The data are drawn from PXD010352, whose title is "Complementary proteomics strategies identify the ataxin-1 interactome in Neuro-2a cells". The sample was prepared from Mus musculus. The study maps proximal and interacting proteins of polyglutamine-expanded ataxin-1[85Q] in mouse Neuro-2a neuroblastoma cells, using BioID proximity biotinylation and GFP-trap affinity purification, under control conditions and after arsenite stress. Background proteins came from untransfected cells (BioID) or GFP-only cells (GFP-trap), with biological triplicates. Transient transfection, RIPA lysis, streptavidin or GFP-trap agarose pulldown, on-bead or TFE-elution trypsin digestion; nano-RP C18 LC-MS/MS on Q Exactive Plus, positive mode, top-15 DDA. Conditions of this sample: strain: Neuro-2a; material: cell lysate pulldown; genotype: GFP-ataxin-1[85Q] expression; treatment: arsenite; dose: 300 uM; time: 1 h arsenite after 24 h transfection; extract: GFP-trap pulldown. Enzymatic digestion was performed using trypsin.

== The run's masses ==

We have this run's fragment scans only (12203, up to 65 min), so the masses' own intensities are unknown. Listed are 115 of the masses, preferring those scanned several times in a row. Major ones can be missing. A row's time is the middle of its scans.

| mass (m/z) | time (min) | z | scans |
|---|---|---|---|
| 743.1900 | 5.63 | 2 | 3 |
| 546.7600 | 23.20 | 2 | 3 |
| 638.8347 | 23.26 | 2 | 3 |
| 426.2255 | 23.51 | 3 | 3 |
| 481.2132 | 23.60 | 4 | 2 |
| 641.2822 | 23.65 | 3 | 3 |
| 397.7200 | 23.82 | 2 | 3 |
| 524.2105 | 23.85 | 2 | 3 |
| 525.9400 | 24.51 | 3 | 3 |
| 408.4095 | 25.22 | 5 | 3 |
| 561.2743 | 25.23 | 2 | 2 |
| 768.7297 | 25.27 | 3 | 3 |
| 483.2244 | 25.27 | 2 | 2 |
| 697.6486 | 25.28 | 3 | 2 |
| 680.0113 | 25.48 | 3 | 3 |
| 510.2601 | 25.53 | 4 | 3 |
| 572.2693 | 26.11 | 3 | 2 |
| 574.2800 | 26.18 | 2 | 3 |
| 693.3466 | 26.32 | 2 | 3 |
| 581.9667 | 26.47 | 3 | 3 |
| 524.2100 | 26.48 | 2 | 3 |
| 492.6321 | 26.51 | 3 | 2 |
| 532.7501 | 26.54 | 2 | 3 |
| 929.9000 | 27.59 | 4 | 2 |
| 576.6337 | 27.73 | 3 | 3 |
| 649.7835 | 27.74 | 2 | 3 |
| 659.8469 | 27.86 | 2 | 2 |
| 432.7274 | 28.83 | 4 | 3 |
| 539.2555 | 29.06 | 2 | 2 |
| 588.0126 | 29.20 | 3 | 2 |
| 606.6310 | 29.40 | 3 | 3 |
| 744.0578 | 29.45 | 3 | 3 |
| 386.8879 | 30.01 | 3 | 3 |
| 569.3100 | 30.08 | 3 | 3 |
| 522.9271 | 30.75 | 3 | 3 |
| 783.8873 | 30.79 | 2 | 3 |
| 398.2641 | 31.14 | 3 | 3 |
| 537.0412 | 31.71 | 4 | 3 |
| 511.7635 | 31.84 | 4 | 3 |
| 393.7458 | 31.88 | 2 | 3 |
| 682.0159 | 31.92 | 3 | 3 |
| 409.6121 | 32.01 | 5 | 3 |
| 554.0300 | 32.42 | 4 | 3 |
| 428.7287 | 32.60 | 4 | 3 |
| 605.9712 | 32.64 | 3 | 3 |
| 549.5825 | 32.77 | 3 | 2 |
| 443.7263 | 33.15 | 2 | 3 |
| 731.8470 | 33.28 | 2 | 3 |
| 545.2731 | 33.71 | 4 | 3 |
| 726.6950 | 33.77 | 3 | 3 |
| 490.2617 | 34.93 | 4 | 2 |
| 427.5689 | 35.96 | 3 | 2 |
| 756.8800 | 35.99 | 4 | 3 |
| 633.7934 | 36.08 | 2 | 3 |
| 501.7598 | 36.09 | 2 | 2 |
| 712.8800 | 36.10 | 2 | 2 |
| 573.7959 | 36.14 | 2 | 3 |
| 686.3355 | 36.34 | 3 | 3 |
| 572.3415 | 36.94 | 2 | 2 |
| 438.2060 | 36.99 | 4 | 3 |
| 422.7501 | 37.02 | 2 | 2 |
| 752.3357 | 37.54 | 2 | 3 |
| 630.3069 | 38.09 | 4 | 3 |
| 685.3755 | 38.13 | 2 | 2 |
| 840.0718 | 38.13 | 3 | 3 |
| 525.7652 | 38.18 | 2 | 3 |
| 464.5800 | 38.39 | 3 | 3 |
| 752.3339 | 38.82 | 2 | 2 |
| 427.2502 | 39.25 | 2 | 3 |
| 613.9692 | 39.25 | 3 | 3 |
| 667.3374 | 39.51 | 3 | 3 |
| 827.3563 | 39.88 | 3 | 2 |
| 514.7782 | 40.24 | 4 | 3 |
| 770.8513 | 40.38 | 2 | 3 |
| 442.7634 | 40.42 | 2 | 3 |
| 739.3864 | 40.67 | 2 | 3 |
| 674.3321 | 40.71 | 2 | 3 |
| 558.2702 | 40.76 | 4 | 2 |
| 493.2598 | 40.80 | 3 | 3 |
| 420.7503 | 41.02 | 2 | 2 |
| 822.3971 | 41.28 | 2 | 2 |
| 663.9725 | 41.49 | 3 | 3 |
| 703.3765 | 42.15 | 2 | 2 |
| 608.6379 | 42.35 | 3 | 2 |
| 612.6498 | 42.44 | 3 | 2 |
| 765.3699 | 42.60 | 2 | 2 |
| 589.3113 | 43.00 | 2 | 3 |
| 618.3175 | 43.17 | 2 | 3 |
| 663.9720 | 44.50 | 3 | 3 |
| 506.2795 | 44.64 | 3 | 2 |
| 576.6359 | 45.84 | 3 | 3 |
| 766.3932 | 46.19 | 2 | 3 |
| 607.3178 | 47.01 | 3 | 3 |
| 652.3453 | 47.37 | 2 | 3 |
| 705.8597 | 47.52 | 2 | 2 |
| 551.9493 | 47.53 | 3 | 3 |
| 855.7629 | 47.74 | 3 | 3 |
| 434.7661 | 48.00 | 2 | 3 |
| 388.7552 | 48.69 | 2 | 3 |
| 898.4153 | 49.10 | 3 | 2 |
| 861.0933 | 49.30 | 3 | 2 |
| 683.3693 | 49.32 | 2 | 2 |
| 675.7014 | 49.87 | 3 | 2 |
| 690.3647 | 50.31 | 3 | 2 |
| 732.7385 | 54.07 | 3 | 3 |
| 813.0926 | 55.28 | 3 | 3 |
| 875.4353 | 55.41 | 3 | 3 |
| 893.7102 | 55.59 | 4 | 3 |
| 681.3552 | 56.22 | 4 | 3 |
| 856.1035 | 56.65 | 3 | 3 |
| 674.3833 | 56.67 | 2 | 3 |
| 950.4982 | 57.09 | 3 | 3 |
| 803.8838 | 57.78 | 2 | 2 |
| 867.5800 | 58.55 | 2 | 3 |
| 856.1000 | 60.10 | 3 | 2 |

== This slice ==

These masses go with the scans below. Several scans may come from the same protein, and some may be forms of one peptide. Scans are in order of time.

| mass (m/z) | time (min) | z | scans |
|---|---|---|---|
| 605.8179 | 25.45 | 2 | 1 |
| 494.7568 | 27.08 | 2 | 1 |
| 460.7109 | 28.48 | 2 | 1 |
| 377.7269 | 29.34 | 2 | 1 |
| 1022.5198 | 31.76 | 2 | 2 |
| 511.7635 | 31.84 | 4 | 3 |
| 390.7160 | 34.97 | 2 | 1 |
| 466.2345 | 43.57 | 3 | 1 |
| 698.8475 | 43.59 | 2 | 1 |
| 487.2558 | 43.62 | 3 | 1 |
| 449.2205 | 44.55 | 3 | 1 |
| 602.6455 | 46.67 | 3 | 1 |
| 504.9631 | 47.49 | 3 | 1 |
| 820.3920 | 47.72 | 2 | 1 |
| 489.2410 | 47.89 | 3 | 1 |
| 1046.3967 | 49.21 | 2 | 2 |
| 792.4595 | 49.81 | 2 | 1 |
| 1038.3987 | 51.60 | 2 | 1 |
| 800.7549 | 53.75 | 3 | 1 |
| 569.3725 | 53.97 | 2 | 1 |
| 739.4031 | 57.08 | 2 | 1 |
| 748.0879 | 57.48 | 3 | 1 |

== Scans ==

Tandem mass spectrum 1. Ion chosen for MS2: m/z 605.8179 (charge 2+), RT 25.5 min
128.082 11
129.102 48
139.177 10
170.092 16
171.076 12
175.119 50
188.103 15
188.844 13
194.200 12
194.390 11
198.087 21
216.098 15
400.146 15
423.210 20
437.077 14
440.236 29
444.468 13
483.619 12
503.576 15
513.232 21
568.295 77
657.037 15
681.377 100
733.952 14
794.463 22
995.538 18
Best match: QSSNLIQHQR
ID confidence: very high, 99%
Protein: Zinc finger protein 22 (Znf22, Q9ERU3)
Fragment ions:
175.119	y1
188.103	a2
198.087	b2-H2O
216.098	b2
400.146	b4-NH3
423.210	y3-NH3
440.236	y3
513.232	b5-NH3
568.295	y4
681.377	y5
794.463	y6
995.538	y8

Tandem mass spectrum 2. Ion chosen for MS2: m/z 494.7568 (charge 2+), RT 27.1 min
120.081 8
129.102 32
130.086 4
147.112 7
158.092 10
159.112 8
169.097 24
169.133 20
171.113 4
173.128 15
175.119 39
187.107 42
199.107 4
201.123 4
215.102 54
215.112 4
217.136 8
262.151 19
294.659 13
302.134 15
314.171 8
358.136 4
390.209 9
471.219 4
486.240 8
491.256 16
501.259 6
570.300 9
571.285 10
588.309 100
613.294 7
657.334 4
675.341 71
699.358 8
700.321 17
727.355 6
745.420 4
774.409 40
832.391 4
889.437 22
Best match: VDVSPTSQR
ID confidence: very high, 99%
Protein: Aconitate hydratase, mitochondrial (Aco2, Q99KI0)
Fragment ions:
158.092	y1-NH3
171.113	int. PT-CO
175.119	y1
187.107	a2
199.107	int. PT
215.102	b2
294.659	y5++
302.134	int. DVS
314.171	b3
390.209	y3
486.240	precursor-NH3++
491.256	y4
570.300	y5-H2O
571.285	y5-NH3
588.309	y5
657.334	y6-H2O
675.341	y6
774.409	y7
889.437	y8

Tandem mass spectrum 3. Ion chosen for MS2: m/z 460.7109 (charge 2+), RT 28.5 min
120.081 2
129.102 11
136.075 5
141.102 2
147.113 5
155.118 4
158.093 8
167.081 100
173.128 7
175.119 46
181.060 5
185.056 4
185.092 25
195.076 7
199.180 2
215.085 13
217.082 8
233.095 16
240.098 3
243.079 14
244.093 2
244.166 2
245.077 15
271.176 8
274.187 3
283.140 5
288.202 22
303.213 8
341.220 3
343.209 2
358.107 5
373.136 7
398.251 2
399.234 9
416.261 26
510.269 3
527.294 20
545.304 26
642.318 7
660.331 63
Best match: EMDEQIR
ID confidence: very high, 99%
Protein: Isoform 2 of Tropomyosin alpha-3 chain (Tpm3, P21107-2) (or a close relative)
Fragment ions:
158.093	y1-NH3
175.119	y1
217.082	int. DE-CO
233.095	a2
243.079	b2-H2O
245.077	int. DE
271.176	y2-NH3
288.202	y2
358.107	b3-H2O
373.136	int. DEQ
398.251	y3-H2O
399.234	y3-NH3
416.261	y3
527.294	y4-H2O
545.304	y4
642.318	y5-H2O
660.331	y5

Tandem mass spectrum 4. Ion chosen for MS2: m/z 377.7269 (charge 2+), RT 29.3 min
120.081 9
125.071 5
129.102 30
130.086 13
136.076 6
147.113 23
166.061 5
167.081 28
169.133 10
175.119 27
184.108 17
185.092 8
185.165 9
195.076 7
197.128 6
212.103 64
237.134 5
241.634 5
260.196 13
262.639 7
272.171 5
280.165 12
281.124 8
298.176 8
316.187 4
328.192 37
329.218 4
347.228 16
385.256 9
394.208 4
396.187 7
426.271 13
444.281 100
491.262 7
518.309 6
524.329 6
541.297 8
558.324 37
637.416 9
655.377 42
Best match: VPNPSLK
ID confidence: very high, 99%
Protein: Mapk-regulated corepressor-interacting protein 1 (Mcrip1, Q3UGS4)
Fragment ions:
129.102	y1-H2O
130.086	y1-NH3
147.113	y1
167.081	int. PS-H2O
169.133	a2
184.108	int. PN-CO
185.092	int. PS
197.128	b2
212.103	int. PN
260.196	y2
280.165	int. PSL-H2O
298.176	int. PSL
328.192	y6++
329.218	y3-H2O
347.228	y3
396.187	int. PNPS
426.271	y4-H2O
444.281	y4
541.297	y5-NH3
558.324	y5
655.377	y6

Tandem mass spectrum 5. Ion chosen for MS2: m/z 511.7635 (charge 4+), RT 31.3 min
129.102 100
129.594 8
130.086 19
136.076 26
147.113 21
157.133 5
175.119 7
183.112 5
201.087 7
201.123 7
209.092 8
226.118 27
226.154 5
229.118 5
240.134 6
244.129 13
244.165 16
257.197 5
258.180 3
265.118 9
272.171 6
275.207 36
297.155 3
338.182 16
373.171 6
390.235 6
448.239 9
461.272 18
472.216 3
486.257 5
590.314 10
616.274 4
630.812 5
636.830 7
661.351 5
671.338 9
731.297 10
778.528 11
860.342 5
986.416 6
Best match: [Gln->pyro-Glu]-QQTPPGLCPLAGNSVHADKK
ID confidence: low, 60%
Protein: Oligoribonuclease, mitochondrial (Rexo2, Q9D8S4), if the peptide is right
Fragment ions:
129.102	y1-H2O
129.594	y2-NH3++
130.086	y1-NH3
147.113	y1
257.197	y2-H2O
258.180	y2-NH3
275.207	y2
390.235	y3
461.272	y4
661.351	y13-H2O++

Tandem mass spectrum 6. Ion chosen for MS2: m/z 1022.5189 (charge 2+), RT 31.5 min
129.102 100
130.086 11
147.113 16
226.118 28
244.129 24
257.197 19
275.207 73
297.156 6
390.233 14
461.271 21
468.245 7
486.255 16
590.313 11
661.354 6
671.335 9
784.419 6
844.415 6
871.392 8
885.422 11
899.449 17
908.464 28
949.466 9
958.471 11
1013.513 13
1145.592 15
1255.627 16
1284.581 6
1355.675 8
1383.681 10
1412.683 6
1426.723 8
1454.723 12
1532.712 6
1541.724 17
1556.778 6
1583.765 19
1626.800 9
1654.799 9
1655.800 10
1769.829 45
Best match: [Gln->pyro-Glu]-QQTPPGLCPLAGNSVHADKK
ID confidence: high, 90%
Protein: Oligoribonuclease, mitochondrial (Rexo2, Q9D8S4)
Fragment ions:
129.102	y1-H2O
130.086	y1-NH3
147.113	y1
257.197	y2-H2O
275.207	y2
390.233	y3
461.271	y4
885.422	b18++
949.466	b19++
1013.513	precursor-H2O++
1583.765	b16
1626.800	a17
1654.799	b17
1655.800	b17 isotope
1769.829	b18

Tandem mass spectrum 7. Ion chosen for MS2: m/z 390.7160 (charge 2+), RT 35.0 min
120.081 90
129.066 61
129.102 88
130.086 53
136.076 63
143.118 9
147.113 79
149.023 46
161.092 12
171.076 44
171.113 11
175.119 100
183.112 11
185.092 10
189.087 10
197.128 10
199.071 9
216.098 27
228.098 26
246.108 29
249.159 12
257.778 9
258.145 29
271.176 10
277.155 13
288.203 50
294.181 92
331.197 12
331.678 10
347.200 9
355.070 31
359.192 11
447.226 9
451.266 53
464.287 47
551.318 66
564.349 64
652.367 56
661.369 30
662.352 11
Best match: GATSGLFK
ID confidence: very high, 99%
Protein: Zinc finger protein 22 (Znf22, Q9ERU3)
Fragment ions:
120.081	imm F
129.066	b2
129.102	y1-H2O
130.086	y1-NH3
147.113	y1
228.098	int. TSG-H2O
246.108	int. TSG
258.145	int. SGL
277.155	y2-NH3
294.181	y2
359.192	int. TSGL
464.287	y4
551.318	y5
652.367	y6

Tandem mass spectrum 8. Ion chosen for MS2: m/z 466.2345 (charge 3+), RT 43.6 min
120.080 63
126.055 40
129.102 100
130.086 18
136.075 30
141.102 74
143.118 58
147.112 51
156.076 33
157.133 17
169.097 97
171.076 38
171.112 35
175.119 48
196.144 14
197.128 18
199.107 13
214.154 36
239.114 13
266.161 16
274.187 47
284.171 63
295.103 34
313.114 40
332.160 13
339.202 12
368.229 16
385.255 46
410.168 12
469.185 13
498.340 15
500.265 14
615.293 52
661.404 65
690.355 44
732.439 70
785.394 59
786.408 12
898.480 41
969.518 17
Best match: ESNPALGIDCLHK
ID confidence: very high, 99%
Protein: T-complex protein 1 subunit epsilon (Cct5, P80316)
Fragment ions:
129.102	y1-H2O
130.086	y1-NH3
147.112	y1
266.161	y2-H2O
284.171	y2
313.114	b3-H2O
339.202	int. PALG
410.168	b4-H2O
469.185	int. DCLH
500.265	y4
615.293	y5
785.394	y7
898.480	y8
969.518	y9

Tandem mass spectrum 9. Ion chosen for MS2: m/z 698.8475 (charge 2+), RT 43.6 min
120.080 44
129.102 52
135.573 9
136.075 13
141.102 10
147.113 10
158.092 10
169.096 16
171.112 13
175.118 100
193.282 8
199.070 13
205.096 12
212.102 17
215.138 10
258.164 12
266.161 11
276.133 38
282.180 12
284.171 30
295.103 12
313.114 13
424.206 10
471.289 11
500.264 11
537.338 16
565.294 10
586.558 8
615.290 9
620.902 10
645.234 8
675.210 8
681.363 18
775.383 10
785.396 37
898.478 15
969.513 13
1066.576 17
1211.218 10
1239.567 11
The same neutral mass as scan 8, at another charge and at about the same time. The peaks in common include scan 8's y1, y2, y4, y5, y7, y8 and y9.
Best match: ESNPALGIDCLHK
ID confidence: very high, 99%
Protein: T-complex protein 1 subunit epsilon (Cct5, P80316)
Fragment ions:
129.102	y1-H2O
147.113	y1
199.070	b2-H2O
266.161	y2-H2O
282.180	int. PAL
284.171	y2
313.114	b3-H2O
500.264	y4
615.290	y5
785.396	y7
898.478	y8
969.513	y9
1066.576	y10

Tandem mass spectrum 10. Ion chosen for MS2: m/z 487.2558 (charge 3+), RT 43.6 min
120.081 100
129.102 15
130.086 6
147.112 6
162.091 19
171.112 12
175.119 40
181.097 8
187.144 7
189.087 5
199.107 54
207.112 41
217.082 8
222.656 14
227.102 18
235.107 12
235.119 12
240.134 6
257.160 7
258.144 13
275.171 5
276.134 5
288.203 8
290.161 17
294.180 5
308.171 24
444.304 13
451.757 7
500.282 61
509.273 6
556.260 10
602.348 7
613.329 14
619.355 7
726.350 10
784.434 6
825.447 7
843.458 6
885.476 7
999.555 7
Best match: FSPEPTLEDIRR
ID confidence: high, 90%
Protein: dCTP pyrophosphatase 1 (Dctpp1, Q9QY93)
Fragment ions:
120.081	imm F
171.112	int. PT-CO
175.119	y1
181.097	int. PT-H2O
199.107	int. PT
207.112	a2
222.656	y3++
227.102	int. PE
235.107	b2
444.304	y3
451.757	y7++
500.282	y8++
556.260	int. PTLED
613.329	y10++
784.434	y6-NH3
885.476	y7-NH3
999.555	y8

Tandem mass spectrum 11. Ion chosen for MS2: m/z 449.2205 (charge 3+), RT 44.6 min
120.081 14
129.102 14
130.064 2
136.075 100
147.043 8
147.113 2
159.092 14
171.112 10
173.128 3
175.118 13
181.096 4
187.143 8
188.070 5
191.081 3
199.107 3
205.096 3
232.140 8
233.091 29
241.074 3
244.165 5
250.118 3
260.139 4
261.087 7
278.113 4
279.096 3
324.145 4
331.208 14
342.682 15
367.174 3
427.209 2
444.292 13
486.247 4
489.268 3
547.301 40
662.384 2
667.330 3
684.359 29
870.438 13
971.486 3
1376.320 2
Best match: YNPTWHCIVGR
ID confidence: very high, 99%
Protein: Dynein light chain 1, cytoplasmic (Dynll1, P63168) (or a close relative)
Fragment ions:
136.075	imm Y
159.092	imm W
171.112	int. PT-CO
175.118	y1
181.096	int. PT-H2O
199.107	int. PT
232.140	y2
241.074	int. HC
250.118	a2
261.087	b2-NH3
278.113	b2
324.145	int. WH
331.208	y3
342.682	y6++
427.209	y7-NH3++
444.292	y4
486.247	y8++
547.301	y5
667.330	y6-NH3
684.359	y6
870.438	y7
971.486	y8

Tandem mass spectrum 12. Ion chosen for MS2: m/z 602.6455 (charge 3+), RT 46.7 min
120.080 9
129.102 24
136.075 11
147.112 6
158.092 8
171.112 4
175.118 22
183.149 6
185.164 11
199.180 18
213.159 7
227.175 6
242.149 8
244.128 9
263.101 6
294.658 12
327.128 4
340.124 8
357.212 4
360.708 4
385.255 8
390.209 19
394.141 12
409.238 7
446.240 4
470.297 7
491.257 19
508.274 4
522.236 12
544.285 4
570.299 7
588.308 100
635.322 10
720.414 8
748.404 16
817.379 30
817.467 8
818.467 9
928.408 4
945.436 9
Best match: IIKDFMIQGGDPTGTGR
ID confidence: very high, 99%
Protein: Peptidyl-prolyl cis-trans isomerase-like 1 (Ppil1, Q9D0W5)
Fragment ions:
120.080	imm F
158.092	y1-NH3
175.118	y1
199.180	a2
227.175	b2
242.149	int. IQ
244.128	int. KD
263.101	int. DF
294.658	y6++
327.128	int. GGDP
357.212	int. IKD
390.209	y4
394.141	int. DFM
470.297	b4
491.257	y5
522.236	int. KDFM
570.299	y6-H2O
588.308	y6
720.414	a6
748.404	b6
817.379	y9
928.408	y10-NH3
945.436	y10

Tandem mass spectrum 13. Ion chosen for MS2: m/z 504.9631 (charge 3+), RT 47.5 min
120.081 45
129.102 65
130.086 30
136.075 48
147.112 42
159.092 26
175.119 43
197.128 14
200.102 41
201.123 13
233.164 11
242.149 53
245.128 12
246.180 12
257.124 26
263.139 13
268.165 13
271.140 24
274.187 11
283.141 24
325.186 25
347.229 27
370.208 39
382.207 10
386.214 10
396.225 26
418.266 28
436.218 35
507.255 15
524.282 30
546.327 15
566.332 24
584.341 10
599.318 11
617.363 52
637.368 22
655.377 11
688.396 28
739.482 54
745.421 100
Best match: IQQLTALGAAQATVK
ID confidence: very high, 99%
Protein: Prefoldin subunit 5 (Pfdn5, Q9WU28)
Fragment ions:
129.102	y1-H2O
130.086	y1-NH3
147.112	y1
200.102	int. AQ
201.123	y4-NH3++
242.149	b2
246.180	y2
257.124	int. QQ
271.140	int. AAQ
347.229	y3
370.208	b3
418.266	y4
546.327	y5
566.332	b5-H2O
584.341	b5
617.363	y6
637.368	b6-H2O
655.377	b6
688.396	y7
745.421	y8

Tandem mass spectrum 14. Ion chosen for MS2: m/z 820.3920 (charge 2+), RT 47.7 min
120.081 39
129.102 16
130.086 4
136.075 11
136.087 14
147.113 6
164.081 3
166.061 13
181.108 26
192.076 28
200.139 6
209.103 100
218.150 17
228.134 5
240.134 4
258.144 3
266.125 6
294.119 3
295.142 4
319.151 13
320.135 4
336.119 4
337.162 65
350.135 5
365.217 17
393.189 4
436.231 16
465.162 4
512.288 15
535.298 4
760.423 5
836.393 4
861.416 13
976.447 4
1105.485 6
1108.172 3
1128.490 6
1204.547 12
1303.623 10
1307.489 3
Best match: AHQVVEDGYEFFAK
ID confidence: very high, 99%
Protein: Serine/threonine-protein phosphatase PP1-alpha catalytic subunit (Ppp1ca, P62137) (or a close relative)
Fragment ions:
120.081	imm F
129.102	y1-H2O
130.086	y1-NH3
136.075	imm Y
147.113	y1
181.108	a2
200.139	y2-H2O
209.103	b2
218.150	y2
228.134	int. QV
266.125	int. HQ
295.142	int. FF
319.151	b3-H2O
320.135	b3-NH3
336.119	int. DGY
337.162	b3
350.135	int. GYE
365.217	y3
436.231	b4
465.162	int. EDGY
512.288	y4
535.298	b5
836.393	b8
861.416	y7
976.447	y8
1105.485	y9
1128.490	b10
1204.547	y10
1303.623	y11

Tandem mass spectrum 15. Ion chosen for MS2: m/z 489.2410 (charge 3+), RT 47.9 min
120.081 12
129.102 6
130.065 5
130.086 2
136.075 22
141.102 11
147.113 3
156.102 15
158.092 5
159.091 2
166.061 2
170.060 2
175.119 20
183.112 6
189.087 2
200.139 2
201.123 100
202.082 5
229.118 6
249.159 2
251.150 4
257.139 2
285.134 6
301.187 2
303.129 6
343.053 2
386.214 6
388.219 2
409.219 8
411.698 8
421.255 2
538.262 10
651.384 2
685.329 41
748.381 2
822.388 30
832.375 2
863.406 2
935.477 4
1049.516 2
Best match: DITSNIHFEAYR
ID confidence: very high, 99%
Protein: Septin-9 (Septin9, Q80UG5)
Fragment ions:
120.081	imm F
136.075	imm Y
158.092	y1-NH3
175.119	y1
189.087	int. TS
201.123	a2
202.082	int. SN
229.118	b2
251.150	int. IH
257.139	int. HF-CO
285.134	int. HF
303.129	int. TSN
409.219	y3
411.698	y6++
538.262	y4
685.329	y5
822.388	y6
935.477	y7
1049.516	y8

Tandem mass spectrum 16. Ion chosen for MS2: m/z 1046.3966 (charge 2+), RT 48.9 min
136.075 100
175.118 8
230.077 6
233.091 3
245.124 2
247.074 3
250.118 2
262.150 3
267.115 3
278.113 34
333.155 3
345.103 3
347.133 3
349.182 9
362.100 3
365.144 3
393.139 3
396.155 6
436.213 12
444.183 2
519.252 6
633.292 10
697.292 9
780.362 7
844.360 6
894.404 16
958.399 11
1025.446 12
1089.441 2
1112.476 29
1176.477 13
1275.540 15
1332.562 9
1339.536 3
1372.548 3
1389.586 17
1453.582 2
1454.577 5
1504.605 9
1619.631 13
Best match: GGYMDDGGYSMNFNM[Oxidation]SSSR
ID confidence: very high, 99%
Protein: RNA binding motif protein, X-linked-like-1 (Rbmxl1, Q91VM5)
Fragment ions:
136.075	imm Y
175.118	y1
230.077	int. DGG
245.124	y2-NH3
247.074	int. MD
250.118	a3
262.150	y2
278.113	b3
345.103	int. DDGG
349.182	y3
362.100	int. MDD
365.144	int. GGYS
393.139	int. DGGY
436.213	y4
519.252	y5-CH4SO
633.292	y6-CH4SO
697.292	y6
780.362	y7-CH4SO
844.360	y7
894.404	y8-CH4SO
958.399	y8
1025.446	y9-CH4SO
1089.441	y9
1112.476	y10-CH4SO
1176.477	y10
1275.540	y11-CH4SO
1332.562	y12-CH4SO
1339.536	y11
1389.586	y13-CH4SO
1453.582	y13
1504.605	y14-CH4SO
1619.631	y15-CH4SO

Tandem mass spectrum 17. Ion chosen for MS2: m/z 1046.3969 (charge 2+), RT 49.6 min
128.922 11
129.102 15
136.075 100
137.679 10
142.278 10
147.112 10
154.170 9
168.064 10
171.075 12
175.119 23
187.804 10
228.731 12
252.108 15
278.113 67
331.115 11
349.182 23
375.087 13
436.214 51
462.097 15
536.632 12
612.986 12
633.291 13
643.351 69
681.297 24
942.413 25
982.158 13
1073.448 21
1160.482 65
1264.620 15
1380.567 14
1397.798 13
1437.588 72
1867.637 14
The same precursor as scan 16. A modification may sit on another residue here, which would move the fragments between the two sites. Shared peaks include scan 16's b3, y1, y3 and y4.
Best match: GGYM[Oxidation]DDGGYSMNFNMSSSR
ID confidence: very high, 99%
Protein: RNA binding motif protein, X-linked-like-1 (Rbmxl1, Q91VM5)
Fragment ions:
136.075	imm Y
175.119	y1
278.113	b3
349.182	y3
436.214	y4
681.297	y6
942.413	y8
1073.448	y9
1160.482	y10
1380.567	y12
1437.588	y13

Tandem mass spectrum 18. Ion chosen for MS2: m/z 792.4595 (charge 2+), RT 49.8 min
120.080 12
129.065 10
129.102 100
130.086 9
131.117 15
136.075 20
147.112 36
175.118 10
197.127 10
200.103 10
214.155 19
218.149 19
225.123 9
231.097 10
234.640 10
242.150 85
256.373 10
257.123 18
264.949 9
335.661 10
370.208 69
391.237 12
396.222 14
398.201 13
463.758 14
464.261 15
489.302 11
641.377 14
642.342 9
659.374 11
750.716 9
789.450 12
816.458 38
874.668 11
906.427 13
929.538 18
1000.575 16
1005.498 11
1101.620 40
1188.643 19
Against scan 13, this peptide measures about 71.04 Da heavier. The peaks in common include scan 13's b2 and b3. Moved by the same mass: that scan's y1 to 218.149 (y2 here), y4 to 489.302 (y5 here), y8 to 816.458 (y9 here).
Best match: IQQLTALGAAQATVKA
ID confidence: very high, 99%
Protein: Prefoldin subunit 5 (Pfdn5, Q9WU28)
Fragment ions:
129.065	int. GA
200.103	int. AQ
214.155	a2
218.149	y2
225.123	b2-NH3
242.150	b2
257.123	int. QQ
370.208	b3
489.302	y5
816.458	y9
929.538	y10
1000.575	y11
1101.620	y12

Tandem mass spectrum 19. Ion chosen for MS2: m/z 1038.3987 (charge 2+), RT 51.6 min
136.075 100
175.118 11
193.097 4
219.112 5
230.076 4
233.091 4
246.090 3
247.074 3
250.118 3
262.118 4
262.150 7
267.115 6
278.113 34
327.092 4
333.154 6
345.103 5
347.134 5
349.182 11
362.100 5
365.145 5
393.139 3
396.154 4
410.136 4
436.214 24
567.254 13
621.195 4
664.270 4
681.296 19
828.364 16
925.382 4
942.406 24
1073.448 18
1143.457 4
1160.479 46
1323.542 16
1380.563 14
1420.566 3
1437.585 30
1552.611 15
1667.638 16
Compared with scan 16, this peptide measures about 16.00 Da lighter. The peaks in common include scan 16's b3, y1, y2, y3 and y4. Moved by the same mass: scan 16's y6 to 681.296, y7 to 828.364, y8 to 942.406, y9 to 1073.448, y10 to 1160.479.
Best match: GGYMDDGGYSMNFNMSSSR
ID confidence: very high, 99%
Protein: RNA binding motif protein, X-linked-like-1 (Rbmxl1, Q91VM5)
Fragment ions:
136.075	imm Y
175.118	y1
230.076	int. DGG
246.090	int. MN
247.074	int. MD
250.118	a3
262.118	int. NF
262.150	y2
278.113	b3
345.103	int. DDGG
349.182	y3
362.100	int. MDD
365.145	int. GGYS
393.139	int. DGGY
410.136	int. YMD
436.214	y4
567.254	y5
621.195	b6-H2O
664.270	y6-NH3
681.296	y6
828.364	y7
925.382	y8-NH3
942.406	y8
1073.448	y9
1143.457	y10-NH3
1160.479	y10
1323.542	y11
1380.563	y12
1420.566	y13-NH3
1437.585	y13
1552.611	y14
1667.638	y15

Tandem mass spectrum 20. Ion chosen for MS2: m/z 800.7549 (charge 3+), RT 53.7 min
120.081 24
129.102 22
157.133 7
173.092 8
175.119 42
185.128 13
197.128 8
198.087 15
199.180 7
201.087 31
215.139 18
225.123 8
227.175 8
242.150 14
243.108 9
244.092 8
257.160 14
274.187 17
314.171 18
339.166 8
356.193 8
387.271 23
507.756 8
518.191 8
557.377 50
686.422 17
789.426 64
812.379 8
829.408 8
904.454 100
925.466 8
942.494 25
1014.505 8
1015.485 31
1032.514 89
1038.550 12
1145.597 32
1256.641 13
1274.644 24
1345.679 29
Best match: QNLSKEELIAELQDCEGLIVR
ID confidence: very high, 99%
Protein: D-3-phosphoglycerate dehydrogenase (Phgdh, Q61753)
Fragment ions:
157.133	int. IA-CO
173.092	int. AE-CO
175.119	y1
185.128	int. IA
199.180	int. LI-CO
201.087	int. AE
227.175	int. LI
242.150	int. LQ
243.108	b2
244.092	int. QD
257.160	y2-NH3
274.187	y2
314.171	int. IAE
339.166	b3-NH3
356.193	b3
387.271	y3
507.756	y9-H2O++
557.377	y5
686.422	y6
789.426	y7
812.379	b7-NH3
829.408	b7
904.454	y8
925.466	b8-NH3
942.494	b8
1014.505	y9-H2O
1015.485	y9-NH3
1032.514	y9
1038.550	b9-NH3
1145.597	y10
1256.641	y11-H2O
1274.644	y11
1345.679	y12

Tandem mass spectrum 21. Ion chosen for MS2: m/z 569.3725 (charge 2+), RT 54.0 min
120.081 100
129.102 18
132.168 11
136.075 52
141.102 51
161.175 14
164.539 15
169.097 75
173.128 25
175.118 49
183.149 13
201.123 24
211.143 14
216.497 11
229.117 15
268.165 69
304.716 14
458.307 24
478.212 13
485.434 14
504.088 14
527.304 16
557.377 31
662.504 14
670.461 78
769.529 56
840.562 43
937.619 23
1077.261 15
Best match: LSPAVIVGLLR
ID confidence: very high, 99%
Protein: D-3-phosphoglycerate dehydrogenase (Phgdh, Q61753)
Fragment ions:
173.128	a2
175.118	y1
201.123	b2
268.165	int. PAV
458.307	y4
557.377	y5
670.461	y6
769.529	y7
840.562	y8
937.619	y9

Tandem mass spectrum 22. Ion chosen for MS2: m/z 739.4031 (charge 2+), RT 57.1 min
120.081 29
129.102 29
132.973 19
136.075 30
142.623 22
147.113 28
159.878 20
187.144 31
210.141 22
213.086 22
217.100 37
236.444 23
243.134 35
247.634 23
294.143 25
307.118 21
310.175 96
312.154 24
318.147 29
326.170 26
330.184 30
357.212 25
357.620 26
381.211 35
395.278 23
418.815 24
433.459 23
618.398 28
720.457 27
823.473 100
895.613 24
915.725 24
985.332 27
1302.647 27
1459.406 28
Best match: [Gln->pyro-Glu]-QSLETICLLLAYK
ID confidence: very high, 99%
Protein: Serine/threonine-protein phosphatase PP1-alpha catalytic subunit (Ppp1ca, P62137) (or a close relative)
Fragment ions:
129.102	y1-H2O
136.075	imm Y
147.113	y1
294.143	b3-H2O
310.175	y2
312.154	b3
318.147	int. TIC
330.184	int. ICL
381.211	y3
720.457	y6
823.473	y7

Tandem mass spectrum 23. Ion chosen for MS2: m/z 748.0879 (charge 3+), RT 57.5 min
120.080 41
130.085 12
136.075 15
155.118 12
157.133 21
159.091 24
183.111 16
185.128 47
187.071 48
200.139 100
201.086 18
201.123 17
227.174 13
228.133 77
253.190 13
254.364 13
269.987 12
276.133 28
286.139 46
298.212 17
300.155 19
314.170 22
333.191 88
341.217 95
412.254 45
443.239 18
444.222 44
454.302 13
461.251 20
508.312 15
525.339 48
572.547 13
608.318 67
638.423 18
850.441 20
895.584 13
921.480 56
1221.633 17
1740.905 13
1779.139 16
Best match: NLLLALVGEVGELAELFQWK
ID confidence: very high, 99%
Protein: dCTP pyrophosphatase 1 (Dctpp1, Q9QY93)
Fragment ions:
120.080	imm F
130.085	y1-NH3
157.133	int. LA-CO
159.091	imm W
185.128	int. LA
187.071	int. GE
200.139	a2
201.086	int. AE
227.174	int. LL
228.133	b2
276.133	int. FQ
286.139	int. VGE
298.212	int. LLA
300.155	int. GEL
314.170	int. ELA
333.191	y2
341.217	b3
443.239	y3-H2O
444.222	y3-NH3
454.302	b4
461.251	y3
508.312	b5-NH3
525.339	b5
608.318	y4
638.423	b6
850.441	y6
921.480	y7

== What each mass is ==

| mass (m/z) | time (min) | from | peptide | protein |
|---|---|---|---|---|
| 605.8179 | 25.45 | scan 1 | QSSNLIQHQR | Znf22 |
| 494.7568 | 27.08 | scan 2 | VDVSPTSQR | Aco2 |
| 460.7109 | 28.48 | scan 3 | EMDEQIR | Tpm3 (or a close relative) |
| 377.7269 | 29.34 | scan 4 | VPNPSLK | Mcrip1 |
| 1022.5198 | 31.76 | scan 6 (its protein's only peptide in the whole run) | [Gln->pyro-Glu]-QQTPPGLCPLAGNSVHADKK | Rexo2 (rests on one peptide) |
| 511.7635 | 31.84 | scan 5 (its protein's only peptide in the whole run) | [Gln->pyro-Glu]-QQTPPGLCPLAGNSVHADKK (uncertain) | Rexo2, if the peptide is right (rests on one peptide) |
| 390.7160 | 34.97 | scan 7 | GATSGLFK | Znf22 |
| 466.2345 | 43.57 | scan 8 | ESNPALGIDCLHK | Cct5 |
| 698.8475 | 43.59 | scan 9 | ESNPALGIDCLHK | Cct5 |
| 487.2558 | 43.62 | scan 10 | FSPEPTLEDIRR | Dctpp1 |
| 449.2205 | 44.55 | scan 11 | YNPTWHCIVGR | Dynll1 (or a close relative) |
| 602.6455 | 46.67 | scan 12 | IIKDFMIQGGDPTGTGR | Ppil1 |
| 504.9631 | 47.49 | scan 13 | IQQLTALGAAQATVK | Pfdn5 |
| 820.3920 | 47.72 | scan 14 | AHQVVEDGYEFFAK | Ppp1ca (or a close relative) |
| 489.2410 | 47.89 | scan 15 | DITSNIHFEAYR | Septin9 |
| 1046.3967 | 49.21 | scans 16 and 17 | GGYM[Oxidation]DDGGYSMNFNMSSSR | Rbmxl1 |
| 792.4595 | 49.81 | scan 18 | IQQLTALGAAQATVKA | Pfdn5 |
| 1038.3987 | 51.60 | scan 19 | GGYMDDGGYSMNFNMSSSR | Rbmxl1 |
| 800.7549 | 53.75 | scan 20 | QNLSKEELIAELQDCEGLIVR | Phgdh |
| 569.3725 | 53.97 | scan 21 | LSPAVIVGLLR | Phgdh |
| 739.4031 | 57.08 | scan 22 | [Gln->pyro-Glu]-QSLETICLLLAYK | Ppp1ca (or a close relative) |
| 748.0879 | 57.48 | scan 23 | NLLLALVGEVGELAELFQWK | Dctpp1 |

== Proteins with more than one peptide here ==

- Scans 1 and 7: 2 peptides of Zinc finger protein 22 (Znf22, Q9ERU3). These scans cover residues 122-131 and 227-234 of its 237 residues.
- Scans 10 and 23: 2 peptides of dCTP pyrophosphatase 1 (Dctpp1, Q9QY93). These scans cover residues 25-36 and 55-74 of its 170 residues.
- Scans 13 and 18: 2 peptides of Prefoldin subunit 5 (Pfdn5, Q9WU28). These scans cover residues 139-154 of its 154 residues.
- Scans 14 and 22: 2 peptides of Serine/threonine-protein phosphatase PP1-alpha catalytic subunit (Ppp1ca, P62137). These scans cover residues 99-111 and 247-260 of its 330 residues. Each could also come from a close relative.
- Scans 20 and 21: 2 peptides of D-3-phosphoglycerate dehydrogenase (Phgdh, Q61753). These scans cover residues 34-54 and 370-380 of its 533 residues.